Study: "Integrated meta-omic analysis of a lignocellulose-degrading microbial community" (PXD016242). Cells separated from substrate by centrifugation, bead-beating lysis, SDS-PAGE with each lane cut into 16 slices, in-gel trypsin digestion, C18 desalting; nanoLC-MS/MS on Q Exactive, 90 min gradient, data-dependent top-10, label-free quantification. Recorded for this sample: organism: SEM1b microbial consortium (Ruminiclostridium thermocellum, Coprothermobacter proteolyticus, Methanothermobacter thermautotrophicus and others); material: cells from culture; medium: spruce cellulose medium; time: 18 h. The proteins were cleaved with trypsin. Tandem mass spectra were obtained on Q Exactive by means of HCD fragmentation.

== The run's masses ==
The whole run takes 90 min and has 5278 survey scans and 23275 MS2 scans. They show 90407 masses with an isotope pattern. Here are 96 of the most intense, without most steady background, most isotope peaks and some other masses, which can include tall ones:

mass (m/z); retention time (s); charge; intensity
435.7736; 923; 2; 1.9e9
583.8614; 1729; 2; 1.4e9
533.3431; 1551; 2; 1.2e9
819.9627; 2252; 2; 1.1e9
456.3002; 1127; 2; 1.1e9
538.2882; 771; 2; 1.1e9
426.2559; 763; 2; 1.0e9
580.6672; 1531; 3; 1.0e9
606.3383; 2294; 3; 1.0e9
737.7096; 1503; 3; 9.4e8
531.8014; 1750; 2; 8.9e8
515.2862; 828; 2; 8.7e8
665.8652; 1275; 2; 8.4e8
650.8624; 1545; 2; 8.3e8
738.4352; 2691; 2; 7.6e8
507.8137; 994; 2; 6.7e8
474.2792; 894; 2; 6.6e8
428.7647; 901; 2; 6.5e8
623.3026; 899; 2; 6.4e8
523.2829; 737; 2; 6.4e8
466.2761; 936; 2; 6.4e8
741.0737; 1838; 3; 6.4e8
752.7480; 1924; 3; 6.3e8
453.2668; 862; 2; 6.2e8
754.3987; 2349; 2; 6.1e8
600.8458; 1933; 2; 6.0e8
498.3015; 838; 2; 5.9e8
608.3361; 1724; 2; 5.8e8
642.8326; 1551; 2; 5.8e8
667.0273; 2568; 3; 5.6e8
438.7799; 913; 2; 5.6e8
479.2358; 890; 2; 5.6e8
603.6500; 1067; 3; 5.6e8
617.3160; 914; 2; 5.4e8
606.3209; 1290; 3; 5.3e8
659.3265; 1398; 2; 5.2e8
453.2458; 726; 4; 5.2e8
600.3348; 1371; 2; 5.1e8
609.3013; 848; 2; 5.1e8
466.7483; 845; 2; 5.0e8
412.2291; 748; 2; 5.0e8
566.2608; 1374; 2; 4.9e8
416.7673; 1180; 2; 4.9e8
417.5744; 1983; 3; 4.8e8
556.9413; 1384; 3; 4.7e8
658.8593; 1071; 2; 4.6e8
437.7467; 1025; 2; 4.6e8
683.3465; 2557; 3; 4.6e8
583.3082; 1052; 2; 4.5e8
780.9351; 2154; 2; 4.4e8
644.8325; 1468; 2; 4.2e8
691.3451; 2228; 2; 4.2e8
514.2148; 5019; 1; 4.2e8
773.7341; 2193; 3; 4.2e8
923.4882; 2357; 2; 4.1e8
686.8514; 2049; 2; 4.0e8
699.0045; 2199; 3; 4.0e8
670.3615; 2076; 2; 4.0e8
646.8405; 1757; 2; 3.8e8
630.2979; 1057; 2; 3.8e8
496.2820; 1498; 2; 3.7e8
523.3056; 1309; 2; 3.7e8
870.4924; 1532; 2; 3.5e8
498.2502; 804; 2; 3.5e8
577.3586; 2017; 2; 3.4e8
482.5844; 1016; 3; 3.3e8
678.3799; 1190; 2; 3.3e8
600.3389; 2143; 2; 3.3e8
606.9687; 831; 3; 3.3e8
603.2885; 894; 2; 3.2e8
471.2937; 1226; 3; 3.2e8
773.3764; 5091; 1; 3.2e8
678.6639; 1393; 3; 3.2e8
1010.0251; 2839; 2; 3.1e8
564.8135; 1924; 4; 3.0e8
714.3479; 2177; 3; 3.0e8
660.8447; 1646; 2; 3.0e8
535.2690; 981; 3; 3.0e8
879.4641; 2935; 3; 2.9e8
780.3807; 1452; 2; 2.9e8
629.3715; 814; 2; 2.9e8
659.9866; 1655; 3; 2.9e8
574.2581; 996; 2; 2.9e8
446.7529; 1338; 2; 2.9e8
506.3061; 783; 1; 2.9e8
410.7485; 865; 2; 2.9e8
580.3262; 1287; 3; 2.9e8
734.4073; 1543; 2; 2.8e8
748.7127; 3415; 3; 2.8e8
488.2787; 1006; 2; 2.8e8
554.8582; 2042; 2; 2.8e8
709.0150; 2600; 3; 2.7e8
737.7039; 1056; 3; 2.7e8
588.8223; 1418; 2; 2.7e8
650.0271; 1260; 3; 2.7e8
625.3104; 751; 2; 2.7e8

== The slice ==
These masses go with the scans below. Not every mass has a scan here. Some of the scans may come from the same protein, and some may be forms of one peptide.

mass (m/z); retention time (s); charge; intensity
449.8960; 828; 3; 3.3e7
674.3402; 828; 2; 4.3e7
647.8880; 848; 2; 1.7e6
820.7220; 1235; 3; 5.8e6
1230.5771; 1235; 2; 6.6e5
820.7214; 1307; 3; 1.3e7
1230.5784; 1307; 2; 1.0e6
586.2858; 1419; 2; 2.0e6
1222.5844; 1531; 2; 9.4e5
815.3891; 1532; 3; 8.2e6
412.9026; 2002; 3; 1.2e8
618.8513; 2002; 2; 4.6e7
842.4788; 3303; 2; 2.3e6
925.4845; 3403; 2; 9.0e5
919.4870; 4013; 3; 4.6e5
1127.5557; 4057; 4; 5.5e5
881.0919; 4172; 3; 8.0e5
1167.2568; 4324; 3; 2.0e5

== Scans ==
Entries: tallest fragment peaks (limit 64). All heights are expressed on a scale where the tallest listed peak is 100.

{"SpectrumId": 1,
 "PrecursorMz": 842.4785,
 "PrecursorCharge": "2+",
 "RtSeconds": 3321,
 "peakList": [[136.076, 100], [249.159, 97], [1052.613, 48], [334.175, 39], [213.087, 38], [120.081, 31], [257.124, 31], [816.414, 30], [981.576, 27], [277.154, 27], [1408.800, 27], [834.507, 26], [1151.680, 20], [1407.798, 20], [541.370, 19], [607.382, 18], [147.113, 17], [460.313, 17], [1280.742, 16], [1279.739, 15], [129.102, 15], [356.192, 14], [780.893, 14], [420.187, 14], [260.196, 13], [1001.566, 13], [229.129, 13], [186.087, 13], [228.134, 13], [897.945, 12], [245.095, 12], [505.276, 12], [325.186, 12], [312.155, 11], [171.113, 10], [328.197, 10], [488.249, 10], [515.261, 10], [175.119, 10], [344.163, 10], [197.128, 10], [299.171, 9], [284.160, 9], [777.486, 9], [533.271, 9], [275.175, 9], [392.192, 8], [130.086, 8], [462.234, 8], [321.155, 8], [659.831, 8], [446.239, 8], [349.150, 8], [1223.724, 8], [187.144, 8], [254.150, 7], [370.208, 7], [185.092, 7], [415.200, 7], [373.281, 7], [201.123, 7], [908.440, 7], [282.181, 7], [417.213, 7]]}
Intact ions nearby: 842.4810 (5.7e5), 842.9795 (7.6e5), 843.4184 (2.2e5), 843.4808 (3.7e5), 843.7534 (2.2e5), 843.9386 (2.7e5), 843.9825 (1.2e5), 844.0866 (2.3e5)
Plausible peptides: no peptide assigned

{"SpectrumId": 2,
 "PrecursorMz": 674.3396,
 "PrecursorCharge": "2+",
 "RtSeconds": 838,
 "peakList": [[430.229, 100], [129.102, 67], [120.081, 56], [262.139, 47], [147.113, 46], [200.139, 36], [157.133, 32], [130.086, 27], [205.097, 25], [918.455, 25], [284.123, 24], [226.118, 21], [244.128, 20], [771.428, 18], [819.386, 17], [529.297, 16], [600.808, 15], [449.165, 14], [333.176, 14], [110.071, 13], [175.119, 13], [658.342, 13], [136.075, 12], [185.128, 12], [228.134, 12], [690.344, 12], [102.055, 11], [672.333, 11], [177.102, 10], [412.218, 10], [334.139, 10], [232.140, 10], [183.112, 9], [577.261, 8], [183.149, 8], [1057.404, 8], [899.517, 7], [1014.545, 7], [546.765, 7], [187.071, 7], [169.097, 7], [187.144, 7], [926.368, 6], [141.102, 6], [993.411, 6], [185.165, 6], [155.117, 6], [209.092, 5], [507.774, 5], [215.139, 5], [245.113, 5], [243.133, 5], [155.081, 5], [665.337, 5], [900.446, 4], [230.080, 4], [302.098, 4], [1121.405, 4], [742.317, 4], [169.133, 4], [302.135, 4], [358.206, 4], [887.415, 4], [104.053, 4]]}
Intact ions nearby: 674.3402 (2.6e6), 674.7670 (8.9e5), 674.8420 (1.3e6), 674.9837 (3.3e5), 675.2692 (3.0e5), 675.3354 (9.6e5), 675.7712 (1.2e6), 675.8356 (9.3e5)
Plausible peptides:
- FGEDKLEVPADK [90%]
Fragment ions: 102.055 is Imm-E, 120.081 is Imm-F, 129.102 is y1-H2O, 130.086 is y1-NH3, 141.102 is int(PA-CO), 147.113 is y1, 169.097 is int(PA), 177.102 is a2, 187.071 is int(GE), 205.097 is b2, 215.139 is int(LE-CO), 243.133 is int(LE), 244.128 is y2-H2O, 245.113 is y2-NH3, 262.139 is y2, 284.123 is int(PAD), 302.098 is int(GED), 333.176 is y3, 334.139 is b3, 412.218 is y4-H2O, 430.229 is y4, 449.165 is b4, 507.774 is y9²⁺, 529.297 is y5, 577.261 is b5, 600.808 is y11²⁺, 658.342 is y6, 665.337 is parent-H2O²⁺, 672.333 is b6-H2O, 690.344 is b6, 771.428 is y7, 819.386 is b7, 899.517 is y8, 900.446 is b8-H2O, 918.455 is b8, 1014.545 is y9

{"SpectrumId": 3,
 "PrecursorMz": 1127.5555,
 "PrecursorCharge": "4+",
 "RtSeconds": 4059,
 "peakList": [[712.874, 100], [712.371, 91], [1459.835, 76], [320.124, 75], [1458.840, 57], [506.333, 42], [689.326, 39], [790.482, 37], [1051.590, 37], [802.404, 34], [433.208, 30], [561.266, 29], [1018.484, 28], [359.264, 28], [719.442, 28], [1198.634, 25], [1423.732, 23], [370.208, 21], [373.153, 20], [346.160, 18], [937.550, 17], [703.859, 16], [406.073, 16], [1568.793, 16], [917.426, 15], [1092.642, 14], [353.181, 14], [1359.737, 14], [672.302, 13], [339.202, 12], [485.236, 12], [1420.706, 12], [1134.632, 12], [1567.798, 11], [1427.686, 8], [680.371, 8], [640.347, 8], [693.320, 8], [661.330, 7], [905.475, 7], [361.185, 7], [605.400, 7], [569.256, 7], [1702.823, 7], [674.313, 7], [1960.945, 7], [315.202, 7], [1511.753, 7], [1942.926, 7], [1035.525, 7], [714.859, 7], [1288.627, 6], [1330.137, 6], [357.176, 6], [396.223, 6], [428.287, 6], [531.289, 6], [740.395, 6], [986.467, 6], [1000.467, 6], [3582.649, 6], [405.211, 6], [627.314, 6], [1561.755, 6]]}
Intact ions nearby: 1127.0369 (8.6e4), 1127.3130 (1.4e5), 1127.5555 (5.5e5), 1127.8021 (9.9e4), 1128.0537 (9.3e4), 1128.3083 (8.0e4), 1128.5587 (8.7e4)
Plausible peptides:
- DGFIQQIDTPQGLYDRPVN[+0.9840]M[+15.9949]FVAGFIGSPQMNFANVYVIK [55%]
- DGFIQQIDTPQGLYDRPVNM[+15.9949]FVAGFIGSPQMNFANVYVIK at M+1 [15%]
- DGFIQQIDTPQ[+0.9840]GLYDRPVNM[+15.9949]FVAGFIGSPQMNFANVYVIK [15%]
Fragment ions, taking the likeliest candidate: 320.124 is b3, 357.176 is int(QID), 359.264 is y3, 370.208 is int(IQQ), 396.223 is int(PQGL), 405.211 is a4, 433.208 is b4, 485.236 is int(QQID), 561.266 is b5, 661.330 is a6, 672.302 is b6-NH3, 674.313 is int(PQGLYD), 689.326 is b6, 703.859 is y12-NH3²⁺, 712.371 is y12²⁺, 712.874 is y12²⁺ 13C, 802.404 is b7, 905.475 is y16-H2O²⁺, 917.426 is b8, 1000.467 is b9-H2O, 1018.484 is b9, 1198.634 is y10, 1423.732 is y12, 1567.798 is y14, 1568.793 is y14 13C

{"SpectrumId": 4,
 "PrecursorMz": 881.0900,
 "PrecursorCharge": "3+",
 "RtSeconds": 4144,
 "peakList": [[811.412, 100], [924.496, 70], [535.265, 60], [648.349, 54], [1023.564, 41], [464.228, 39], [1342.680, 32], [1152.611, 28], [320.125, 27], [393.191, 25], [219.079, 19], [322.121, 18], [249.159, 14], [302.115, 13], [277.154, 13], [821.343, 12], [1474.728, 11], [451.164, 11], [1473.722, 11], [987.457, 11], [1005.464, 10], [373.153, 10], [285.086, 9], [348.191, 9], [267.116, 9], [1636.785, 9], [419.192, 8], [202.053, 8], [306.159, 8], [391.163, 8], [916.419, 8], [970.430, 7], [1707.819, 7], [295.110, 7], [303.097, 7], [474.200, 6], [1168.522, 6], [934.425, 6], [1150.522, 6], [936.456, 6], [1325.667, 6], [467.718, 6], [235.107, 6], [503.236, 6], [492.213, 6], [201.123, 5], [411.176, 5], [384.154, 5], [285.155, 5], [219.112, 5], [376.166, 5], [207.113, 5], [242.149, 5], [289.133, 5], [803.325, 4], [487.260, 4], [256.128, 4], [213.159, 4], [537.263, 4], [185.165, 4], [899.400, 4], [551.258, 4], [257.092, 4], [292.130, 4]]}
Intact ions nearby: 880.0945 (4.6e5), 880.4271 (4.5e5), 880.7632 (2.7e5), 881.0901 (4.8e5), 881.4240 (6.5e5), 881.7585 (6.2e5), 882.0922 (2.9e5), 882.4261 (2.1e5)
Plausible peptides: not identified

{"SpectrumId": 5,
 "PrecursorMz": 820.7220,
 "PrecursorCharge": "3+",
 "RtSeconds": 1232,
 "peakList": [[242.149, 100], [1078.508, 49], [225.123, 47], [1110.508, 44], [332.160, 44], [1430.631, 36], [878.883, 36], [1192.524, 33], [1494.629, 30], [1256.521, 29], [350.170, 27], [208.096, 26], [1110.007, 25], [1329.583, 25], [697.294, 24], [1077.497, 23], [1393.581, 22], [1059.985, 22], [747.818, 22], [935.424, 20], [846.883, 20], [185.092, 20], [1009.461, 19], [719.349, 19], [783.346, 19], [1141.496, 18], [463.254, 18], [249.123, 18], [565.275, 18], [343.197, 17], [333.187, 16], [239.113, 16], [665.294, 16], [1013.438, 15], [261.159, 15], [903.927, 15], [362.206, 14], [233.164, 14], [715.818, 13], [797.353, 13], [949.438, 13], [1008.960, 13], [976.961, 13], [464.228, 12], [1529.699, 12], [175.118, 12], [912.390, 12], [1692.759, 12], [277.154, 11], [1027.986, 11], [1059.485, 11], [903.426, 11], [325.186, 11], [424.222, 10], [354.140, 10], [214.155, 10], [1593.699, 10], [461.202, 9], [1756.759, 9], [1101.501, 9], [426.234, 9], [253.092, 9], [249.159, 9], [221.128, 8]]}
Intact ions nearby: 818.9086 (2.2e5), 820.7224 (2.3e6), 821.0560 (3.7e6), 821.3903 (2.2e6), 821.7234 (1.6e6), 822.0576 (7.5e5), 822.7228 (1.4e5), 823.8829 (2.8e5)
Plausible peptides:
- LQTTFIYVTHDQTEAM[+15.9949]TMGTR [99%]
Fragment ions: 175.118 is y1, 214.155 is a2, 221.128 is int(TF-CO), 225.123 is b2-NH3, 233.164 is int(FI-CO), 239.113 is int(TH), 242.149 is b2, 249.123 is int(TF), 249.159 is int(IY-CO), 253.092 is int(HD), 261.159 is int(FI), 277.154 is int(IY), 325.186 is b3-H2O, 332.160 is int(TTF-H2O), 333.187 is y3, 343.197 is b3, 350.170 is int(TTF), 354.140 is int(THD), 362.206 is int(TFI), 424.222 is int(FIY), 426.234 is b4-H2O, 463.254 is int(TTFI), 464.228 is y4, 565.275 is y5, 665.294 is y12-CH4SO²⁺, 697.294 is y12²⁺, 715.818 is y13-CH4SO²⁺, 719.349 is y7-CH4SO, 747.818 is y13²⁺, 783.346 is y7, 797.353 is y14²⁺, 846.883 is y15-CH4SO²⁺, 878.883 is y15²⁺, 903.426 is y16-CH4SO²⁺, 903.927 is y16-CH4SO²⁺ 13C, 912.390 is y8, 935.424 is y16²⁺, 949.438 is y9-CH4SO, 976.961 is y17-CH4SO²⁺, 1008.960 is y17²⁺, 1009.461 is y17²⁺ 13C, 1013.438 is y9, 1059.485 is y18²⁺, 1059.985 is y18²⁺ 13C, 1077.497 is y10-CH4SO, 1101.501 is y19-NH3²⁺, 1110.007 is y19²⁺, 1110.508 is y19²⁺ 13C, 1141.496 is y10, 1192.524 is y11-CH4SO, 1256.521 is y11, 1329.583 is y12-CH4SO, 1393.581 is y12, 1430.631 is y13-CH4SO, 1494.629 is y13, 1529.699 is y14-CH4SO, 1593.699 is y14, 1692.759 is y15-CH4SO, 1756.759 is y15

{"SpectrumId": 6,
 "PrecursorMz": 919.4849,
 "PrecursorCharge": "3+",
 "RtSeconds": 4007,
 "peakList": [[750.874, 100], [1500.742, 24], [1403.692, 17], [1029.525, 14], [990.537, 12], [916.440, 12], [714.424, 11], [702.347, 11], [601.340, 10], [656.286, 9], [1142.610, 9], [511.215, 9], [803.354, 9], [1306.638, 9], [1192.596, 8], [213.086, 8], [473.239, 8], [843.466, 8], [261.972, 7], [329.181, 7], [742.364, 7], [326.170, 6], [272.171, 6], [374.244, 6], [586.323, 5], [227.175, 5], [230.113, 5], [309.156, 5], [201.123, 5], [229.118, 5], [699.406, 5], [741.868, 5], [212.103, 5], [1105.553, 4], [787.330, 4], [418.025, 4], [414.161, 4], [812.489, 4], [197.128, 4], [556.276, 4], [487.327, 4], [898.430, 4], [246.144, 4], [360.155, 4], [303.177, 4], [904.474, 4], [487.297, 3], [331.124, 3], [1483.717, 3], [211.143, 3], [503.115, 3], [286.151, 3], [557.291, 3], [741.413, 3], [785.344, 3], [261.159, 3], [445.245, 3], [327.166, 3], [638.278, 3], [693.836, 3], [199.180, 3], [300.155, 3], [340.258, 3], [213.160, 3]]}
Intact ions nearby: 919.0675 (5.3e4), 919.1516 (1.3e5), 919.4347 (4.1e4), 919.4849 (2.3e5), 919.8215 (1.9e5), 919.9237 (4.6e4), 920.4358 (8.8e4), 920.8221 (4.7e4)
Plausible peptides:
- AGSDPDIFILLLPPNSDFEINALQR at M+1 [99%]
Fragment ions: 199.180 is int(IL-CO), 201.123 is int(DI-CO), 211.143 is int(LP), 212.103 is int(PN), 213.086 is int(DP), 227.175 is int(IL), 229.118 is int(DI), 261.159 is int(IF), 286.151 is y2-NH3, 303.177 is y2, 309.156 is int(PPN), 326.170 is int(PDI), 331.124 is b4, 340.258 is int(ILL), 374.244 is int(IFI), 414.161 is int(PNSD), 473.239 is int(PDIF), 487.297 is y4, 487.327 is int(IFIL), 511.215 is int(PPNSD), 586.323 is int(PDIFI), 601.340 is y5, 638.278 is b7-H2O, 656.286 is b7, 693.836 is y12-NH3²⁺, 699.406 is int(PDIFIL), 702.347 is y12²⁺, 714.424 is y6, 741.868 is y13-H2O²⁺, 742.364 is y13-NH3²⁺, 750.874 is y13²⁺, 785.344 is b8-H2O, 803.354 is b8, 843.466 is y7, 898.430 is b9-H2O, 916.440 is b9, 990.537 is y8, 1029.525 is b10, 1105.553 is y9, 1142.610 is b11, 1192.596 is y10, 1306.638 is y11, 1403.692 is y12, 1483.717 is y13-NH3, 1500.742 is y13

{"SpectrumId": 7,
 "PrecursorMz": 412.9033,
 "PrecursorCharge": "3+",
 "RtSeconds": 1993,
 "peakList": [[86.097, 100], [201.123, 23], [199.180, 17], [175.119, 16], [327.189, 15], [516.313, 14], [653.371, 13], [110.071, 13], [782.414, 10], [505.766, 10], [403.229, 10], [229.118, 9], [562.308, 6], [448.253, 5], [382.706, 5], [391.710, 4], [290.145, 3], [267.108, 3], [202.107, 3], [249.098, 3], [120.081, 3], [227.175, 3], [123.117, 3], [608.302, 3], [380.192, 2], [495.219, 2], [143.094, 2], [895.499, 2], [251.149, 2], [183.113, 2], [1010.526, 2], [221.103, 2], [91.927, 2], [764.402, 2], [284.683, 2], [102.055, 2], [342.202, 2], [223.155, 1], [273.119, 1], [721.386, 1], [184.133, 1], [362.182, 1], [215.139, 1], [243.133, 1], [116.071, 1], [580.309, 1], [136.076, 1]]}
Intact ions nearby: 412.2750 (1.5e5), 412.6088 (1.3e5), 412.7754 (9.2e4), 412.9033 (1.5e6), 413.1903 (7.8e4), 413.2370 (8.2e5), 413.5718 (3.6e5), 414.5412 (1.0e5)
Plausible peptides:
- ILDIEHLLDR [99%]
Fragment ions: 86.097 is Imm-L/I, 102.055 is Imm-E, 110.071 is Imm-H, 175.119 is y1, 199.180 is a2, 201.123 is int(LD-CO), 215.139 is int(IE-CO), 223.155 is int(HL-CO), 227.175 is b2, 229.118 is int(LD), 243.133 is int(IE), 249.098 is int(EH-H2O), 251.149 is int(HL), 267.108 is int(EH), 273.119 is y2-NH3, 290.145 is y2, 327.189 is y5²⁺, 342.202 is b3, 362.182 is int(IEH-H2O), 380.192 is int(IEH), 382.706 is y6-H2O²⁺, 391.710 is y6²⁺, 403.229 is y3, 448.253 is y7²⁺, 495.219 is int(DIEH), 505.766 is y8²⁺, 516.313 is y4, 562.308 is y9²⁺, 653.371 is y5, 721.386 is b6, 764.402 is y6-H2O, 782.414 is y6, 895.499 is y7, 1010.526 is y8

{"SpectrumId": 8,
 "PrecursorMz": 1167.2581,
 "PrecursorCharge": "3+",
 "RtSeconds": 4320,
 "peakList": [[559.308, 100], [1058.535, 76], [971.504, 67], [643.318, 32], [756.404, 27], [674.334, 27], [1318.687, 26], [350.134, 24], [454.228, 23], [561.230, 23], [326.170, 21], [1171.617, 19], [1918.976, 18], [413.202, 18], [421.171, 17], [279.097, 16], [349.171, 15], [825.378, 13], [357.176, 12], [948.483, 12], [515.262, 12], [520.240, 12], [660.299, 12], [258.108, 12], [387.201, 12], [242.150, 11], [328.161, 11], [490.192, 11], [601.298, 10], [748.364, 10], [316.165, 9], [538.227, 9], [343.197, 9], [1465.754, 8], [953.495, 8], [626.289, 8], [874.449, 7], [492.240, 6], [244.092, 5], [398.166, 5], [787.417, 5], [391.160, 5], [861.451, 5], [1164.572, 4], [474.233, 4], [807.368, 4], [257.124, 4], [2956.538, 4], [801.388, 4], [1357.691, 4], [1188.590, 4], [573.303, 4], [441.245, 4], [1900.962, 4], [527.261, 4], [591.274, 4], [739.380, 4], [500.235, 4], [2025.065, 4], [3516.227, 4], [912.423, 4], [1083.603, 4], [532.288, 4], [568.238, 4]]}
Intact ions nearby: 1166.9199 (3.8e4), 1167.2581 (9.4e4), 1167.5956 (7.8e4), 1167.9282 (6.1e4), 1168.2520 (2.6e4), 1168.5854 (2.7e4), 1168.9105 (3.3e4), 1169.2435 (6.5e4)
Plausible peptides:
- YDAAVFSAPAFAQQLPIDQFFISPSIDPLSDK at M+1 [98%]
Fragment ions: 242.150 is int(QL), 244.092 is int(DQ), 257.124 is int(QQ), 258.108 is int(DAA), 279.097 is b2, 316.165 is int(PAF), 326.170 is int(PID), 328.161 is int(AQQ), 349.171 is y3, 350.134 is b3, 357.176 is int(IDQ), 387.201 is int(APAF), 391.160 is int(DQF), 413.202 is int(PSID), 421.171 is b4, 441.245 is int(AQQL), 454.228 is int(PIDQ), 515.262 is int(PAFAQ), 520.240 is b5, 538.227 is int(DQFF), 559.308 is y5, 601.298 is int(PIDQF), 643.318 is int(PAFAQQ), 674.334 is y6, 748.364 is int(PIDQFF), 787.417 is y7, 807.368 is b8-H2O, 825.378 is b8, 874.449 is y8, 953.495 is y9-H2O, 971.504 is y9, 1058.535 is y10, 1171.617 is y11, 1318.687 is y12, 1465.754 is y13, 1900.962 is y17-H2O, 1918.976 is y17

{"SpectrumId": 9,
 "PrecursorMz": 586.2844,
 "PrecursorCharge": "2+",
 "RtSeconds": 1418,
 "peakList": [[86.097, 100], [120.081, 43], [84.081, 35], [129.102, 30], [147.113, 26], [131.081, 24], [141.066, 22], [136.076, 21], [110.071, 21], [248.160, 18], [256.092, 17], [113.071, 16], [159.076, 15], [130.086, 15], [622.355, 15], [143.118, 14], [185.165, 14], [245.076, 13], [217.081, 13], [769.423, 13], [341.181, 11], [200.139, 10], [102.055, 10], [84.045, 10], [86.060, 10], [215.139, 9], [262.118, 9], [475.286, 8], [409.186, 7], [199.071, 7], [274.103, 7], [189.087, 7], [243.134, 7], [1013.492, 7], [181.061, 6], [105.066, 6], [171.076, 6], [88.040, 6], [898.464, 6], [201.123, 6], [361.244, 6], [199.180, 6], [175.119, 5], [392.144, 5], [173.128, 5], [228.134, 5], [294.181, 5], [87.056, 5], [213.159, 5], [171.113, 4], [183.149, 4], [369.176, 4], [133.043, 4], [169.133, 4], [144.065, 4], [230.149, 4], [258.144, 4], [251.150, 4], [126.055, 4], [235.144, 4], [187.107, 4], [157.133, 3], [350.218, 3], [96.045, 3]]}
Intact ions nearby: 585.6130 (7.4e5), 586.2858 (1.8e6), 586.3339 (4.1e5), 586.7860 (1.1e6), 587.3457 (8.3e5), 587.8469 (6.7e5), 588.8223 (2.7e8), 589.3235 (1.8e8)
Plausible peptides:
- GTDEFFNITK [99%]
Fragment ions: 84.045 is Imm-E-H2O, 84.081 is Imm-K-NH3, 86.097 is Imm-L/I, 87.056 is Imm-N, 88.040 is Imm-D, 102.055 is Imm-E, 120.081 is Imm-F, 129.102 is y1-H2O, 130.086 is y1-NH3, 131.081 is a2, 141.066 is b2-H2O, 147.113 is y1, 159.076 is b2, 189.087 is int(TD-CO), 199.071 is int(TD-H2O), 200.139 is int(NI-CO), 215.139 is int(IT), 217.081 is int(TD), 228.134 is int(NI), 230.149 is y2-H2O, 245.076 is int(DE), 248.160 is y2, 256.092 is b3-H2O, 262.118 is int(FN), 274.103 is b3, 361.244 is y3, 392.144 is int(DEF), 409.186 is int(FFN), 475.286 is y4, 622.355 is y5, 769.423 is y6, 898.464 is y7, 1013.492 is y8

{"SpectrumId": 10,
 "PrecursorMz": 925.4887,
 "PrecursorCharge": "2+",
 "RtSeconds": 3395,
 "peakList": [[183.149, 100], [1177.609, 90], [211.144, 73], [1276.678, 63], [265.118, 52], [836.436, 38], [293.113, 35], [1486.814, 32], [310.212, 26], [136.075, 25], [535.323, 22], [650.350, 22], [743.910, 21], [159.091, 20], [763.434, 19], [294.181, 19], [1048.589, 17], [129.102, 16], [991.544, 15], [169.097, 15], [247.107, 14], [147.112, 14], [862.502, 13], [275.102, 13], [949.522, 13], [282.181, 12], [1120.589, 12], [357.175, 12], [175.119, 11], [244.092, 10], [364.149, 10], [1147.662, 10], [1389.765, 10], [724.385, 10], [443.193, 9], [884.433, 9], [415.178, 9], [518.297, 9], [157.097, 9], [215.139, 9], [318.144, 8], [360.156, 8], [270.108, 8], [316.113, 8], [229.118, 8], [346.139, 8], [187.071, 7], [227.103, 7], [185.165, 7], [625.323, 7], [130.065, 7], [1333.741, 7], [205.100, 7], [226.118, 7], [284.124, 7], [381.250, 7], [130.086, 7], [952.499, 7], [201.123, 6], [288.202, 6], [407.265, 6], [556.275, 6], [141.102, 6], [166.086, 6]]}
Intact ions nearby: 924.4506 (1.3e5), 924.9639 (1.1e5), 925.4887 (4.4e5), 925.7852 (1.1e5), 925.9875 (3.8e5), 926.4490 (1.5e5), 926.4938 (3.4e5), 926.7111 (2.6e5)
Plausible peptides:
- EYAPIVGEEVIDQLFK [90%]
Fragment ions: 129.102 is y1-H2O, 130.086 is y1-NH3, 136.075 is Imm-Y, 141.102 is int(AP-CO), 147.112 is y1, 157.097 is int(VG), 169.097 is int(AP), 183.149 is int(PI-CO), 187.071 is int(GE), 201.123 is int(EV-CO), 211.144 is int(PI), 229.118 is int(EV), 244.092 is int(DQ), 265.118 is a2, 275.102 is b2-H2O, 282.181 is int(API), 293.113 is b2, 294.181 is y2, 310.212 is int(PIV), 316.113 is int(GEE), 346.139 is b3-H2O, 357.175 is int(IDQ), 364.149 is b3, 381.250 is int(APIV), 407.265 is y3, 415.178 is int(VGEE), 443.193 is b4-H2O, 518.297 is y4-NH3, 535.323 is y4, 556.275 is b5-H2O, 625.323 is int(PIVGEE), 650.350 is y5, 743.910 is y13²⁺, 763.434 is y6, 862.502 is y7, 991.544 is y8, 1120.589 is y9, 1177.609 is y10, 1276.678 is y11, 1389.765 is y12, 1486.814 is y13

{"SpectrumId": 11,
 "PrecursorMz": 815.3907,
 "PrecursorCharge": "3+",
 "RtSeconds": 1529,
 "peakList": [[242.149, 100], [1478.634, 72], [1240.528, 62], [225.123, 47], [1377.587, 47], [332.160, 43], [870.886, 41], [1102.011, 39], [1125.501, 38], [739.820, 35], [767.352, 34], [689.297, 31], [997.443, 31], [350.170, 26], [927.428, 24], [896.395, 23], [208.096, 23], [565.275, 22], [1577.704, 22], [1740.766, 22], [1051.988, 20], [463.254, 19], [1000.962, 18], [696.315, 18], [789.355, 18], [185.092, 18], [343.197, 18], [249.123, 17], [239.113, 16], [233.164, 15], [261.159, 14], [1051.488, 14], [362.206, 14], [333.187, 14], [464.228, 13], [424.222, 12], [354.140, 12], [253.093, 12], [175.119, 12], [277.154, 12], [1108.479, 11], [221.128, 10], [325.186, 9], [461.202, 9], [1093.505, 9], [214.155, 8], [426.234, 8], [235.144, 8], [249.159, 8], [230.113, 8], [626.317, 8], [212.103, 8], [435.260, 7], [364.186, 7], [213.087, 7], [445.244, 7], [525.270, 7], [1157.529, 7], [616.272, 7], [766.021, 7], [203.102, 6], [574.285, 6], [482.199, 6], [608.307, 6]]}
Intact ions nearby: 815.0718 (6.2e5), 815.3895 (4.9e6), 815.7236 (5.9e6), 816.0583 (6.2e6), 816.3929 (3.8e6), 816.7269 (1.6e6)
Compared with scan 5, this peptide measures about 15.99 Da lighter. The peaks in common include scan 5's b2, b3, y1, y3, y4 and y5. Shifted by that mass: scan 5's y7 to 767.352, y8 to 896.395, y9 to 997.443, y10 to 1125.501, y11 to 1240.528.
Plausible peptides:
- LQTTFIYVTHDQTEAMTMGTR [99%]
Fragment ions: 175.119 is y1, 185.092 is int(TT-H2O), 203.102 is int(TT), 212.103 is int(QT-H2O), 214.155 is a2, 221.128 is int(TF-CO), 225.123 is b2-NH3, 230.113 is int(QT), 233.164 is int(FI-CO), 239.113 is int(TH), 242.149 is b2, 249.123 is int(TF), 249.159 is int(IY-CO), 253.093 is int(HD), 261.159 is int(FI), 277.154 is int(IY), 325.186 is b3-H2O, 332.160 is int(TTF-H2O), 333.187 is y3, 343.197 is b3, 350.170 is int(TTF), 354.140 is int(THD), 362.206 is int(TFI), 364.186 is int(YVT), 424.222 is int(FIY), 426.234 is b4-H2O, 463.254 is int(TTFI), 464.228 is y4, 482.199 is int(THDQ), 525.270 is int(TFIY), 565.275 is y5, 574.285 is b5-NH3, 689.297 is y12²⁺, 696.315 is y6, 739.820 is y13²⁺, 767.352 is y7, 789.355 is y14²⁺, 870.886 is y15²⁺, 896.395 is y8, 927.428 is y16²⁺, 997.443 is y9, 1000.962 is y17²⁺, 1051.488 is y18²⁺, 1051.988 is y18²⁺ 13C, 1093.505 is y19-NH3²⁺, 1102.011 is y19²⁺, 1108.479 is y10-NH3, 1125.501 is y10, 1157.529 is y20-NH3²⁺, 1240.528 is y11, 1377.587 is y12, 1478.634 is y13, 1577.704 is y14, 1740.766 is y15

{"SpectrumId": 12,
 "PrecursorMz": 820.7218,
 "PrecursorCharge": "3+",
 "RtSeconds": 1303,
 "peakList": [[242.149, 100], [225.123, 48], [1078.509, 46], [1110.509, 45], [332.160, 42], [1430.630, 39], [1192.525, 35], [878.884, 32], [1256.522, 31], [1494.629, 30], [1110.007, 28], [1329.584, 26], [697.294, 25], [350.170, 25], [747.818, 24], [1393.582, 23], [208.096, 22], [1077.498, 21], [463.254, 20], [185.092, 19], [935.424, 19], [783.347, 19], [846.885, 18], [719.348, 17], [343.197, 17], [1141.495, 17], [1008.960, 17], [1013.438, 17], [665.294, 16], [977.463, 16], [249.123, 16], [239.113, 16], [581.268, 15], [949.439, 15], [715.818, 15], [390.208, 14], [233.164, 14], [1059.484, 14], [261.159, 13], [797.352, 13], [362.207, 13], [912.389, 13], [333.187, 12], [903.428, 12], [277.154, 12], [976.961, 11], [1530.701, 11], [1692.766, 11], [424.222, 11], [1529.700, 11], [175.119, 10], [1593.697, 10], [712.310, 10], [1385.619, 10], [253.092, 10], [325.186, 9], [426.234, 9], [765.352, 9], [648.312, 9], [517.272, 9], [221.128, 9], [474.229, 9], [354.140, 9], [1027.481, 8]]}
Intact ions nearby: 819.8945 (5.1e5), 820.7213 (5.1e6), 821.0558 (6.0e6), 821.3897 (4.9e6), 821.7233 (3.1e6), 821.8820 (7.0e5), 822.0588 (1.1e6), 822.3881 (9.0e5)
Same precursor as scan 5. A modification may sit on another residue here, which would move the fragments between the two sites. The peaks in common include that scan's y13²⁺, y14, y14²⁺, y15²⁺, y16²⁺, y17²⁺, y18²⁺ and y19²⁺.
Plausible peptides:
- LQTTFIYVTHDQTEAMTM[+15.9949]GTR [95%]
Fragment ions: 175.119 is y1, 221.128 is int(TF-CO), 225.123 is b2-NH3, 233.164 is int(FI-CO), 239.113 is int(TH), 242.149 is b2, 249.123 is int(TF), 253.092 is int(HD), 261.159 is int(FI), 277.154 is int(IY), 325.186 is b3-H2O, 332.160 is int(TTF-H2O), 333.187 is y3, 343.197 is b3, 350.170 is int(TTF), 354.140 is int(THD), 362.207 is int(TFI), 424.222 is int(FIY), 426.234 is b4-H2O, 463.254 is int(TTFI), 517.272 is y5-CH4SO, 581.268 is y5, 648.312 is y6-CH4SO, 665.294 is y12-CH4SO²⁺, 697.294 is y12²⁺, 712.310 is y6, 715.818 is y13-CH4SO²⁺, 719.348 is y7-CH4SO, 747.818 is y13²⁺, 765.352 is y14-CH4SO²⁺, 783.347 is y7, 797.352 is y14²⁺, 846.885 is y15-CH4SO²⁺, 878.884 is y15²⁺, 903.428 is y16-CH4SO²⁺, 912.389 is y8, 935.424 is y16²⁺, 949.439 is y9-CH4SO, 976.961 is y17-CH4SO²⁺, 977.463 is y17-CH4SO²⁺ 13C, 1008.960 is y17²⁺, 1013.438 is y9, 1027.481 is y18-CH4SO²⁺, 1059.484 is y18²⁺, 1077.498 is y10-CH4SO, 1110.007 is y19²⁺, 1110.509 is y19²⁺ 13C, 1141.495 is y10, 1192.525 is y11-CH4SO, 1256.522 is y11, 1329.584 is y12-CH4SO, 1393.582 is y12, 1430.630 is y13-CH4SO, 1494.629 is y13, 1529.700 is y14-CH4SO, 1530.701 is y14-CH4SO 13C, 1593.697 is y14, 1692.766 is y15-CH4SO

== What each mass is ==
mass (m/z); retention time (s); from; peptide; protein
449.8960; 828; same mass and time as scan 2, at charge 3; FGEDKLEVPADK; msmX
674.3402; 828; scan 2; FGEDKLEVPADK; msmX
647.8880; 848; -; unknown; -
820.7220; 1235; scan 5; LQTTFIYVTHDQTEAM[+15.9949]TMGTR; msmX
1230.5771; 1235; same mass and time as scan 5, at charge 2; LQTTFIYVTHDQTEAM[+15.9949]TMGTR; msmX
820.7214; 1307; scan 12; LQTTFIYVTHDQTEAMTM[+15.9949]GTR; msmX
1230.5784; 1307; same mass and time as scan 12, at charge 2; LQTTFIYVTHDQTEAMTM[+15.9949]GTR; msmX
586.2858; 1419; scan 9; GTDEFFNITK; Trehalose phosphorylase, putative (B5Y6D0)
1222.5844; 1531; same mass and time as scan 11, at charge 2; LQTTFIYVTHDQTEAMTMGTR; msmX
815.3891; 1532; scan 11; LQTTFIYVTHDQTEAMTMGTR; msmX
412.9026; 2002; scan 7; ILDIEHLLDR; msmX
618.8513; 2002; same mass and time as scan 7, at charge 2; ILDIEHLLDR; msmX
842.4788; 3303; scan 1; unknown; -
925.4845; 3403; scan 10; EYAPIVGEEVIDQLFK; Trehalose phosphorylase, putative (B5Y6D0)
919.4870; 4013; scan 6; AGSDPDIFILLLPPNSDFEINALQR at M+1; Trehalose phosphorylase, putative (B5Y6D0)
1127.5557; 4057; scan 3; DGFIQQIDTPQGLYDRPVN[+0.9840]M[+15.9949]FVAGFIGSPQMNFANVYVIK (uncertain); msmX
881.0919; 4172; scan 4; unknown; -
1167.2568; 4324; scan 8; YDAAVFSAPAFAQQLPIDQFFISPSIDPLSDK at M+1; Trehalose phosphorylase, putative (B5Y6D0)

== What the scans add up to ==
- Scans 2, 3, 5, 7, 11 and 12: 4 peptides of Maltodextrin import ATP-binding protein MsmX (msmX, L7VTH6, Thermoclostridium stercorarium). These scans cover residues 121-130, 184-204, 210-249 and 258-269 of its 370 residues.
- Scans 6, 8, 9 and 10: 4 peptides of Trehalose phosphorylase, putative (COPRO5265_1552, B5Y6D0, Coprothermobacter proteolyticus). These scans cover residues 6-21, 68-77, 163-194 and 273-297 of its 407 residues.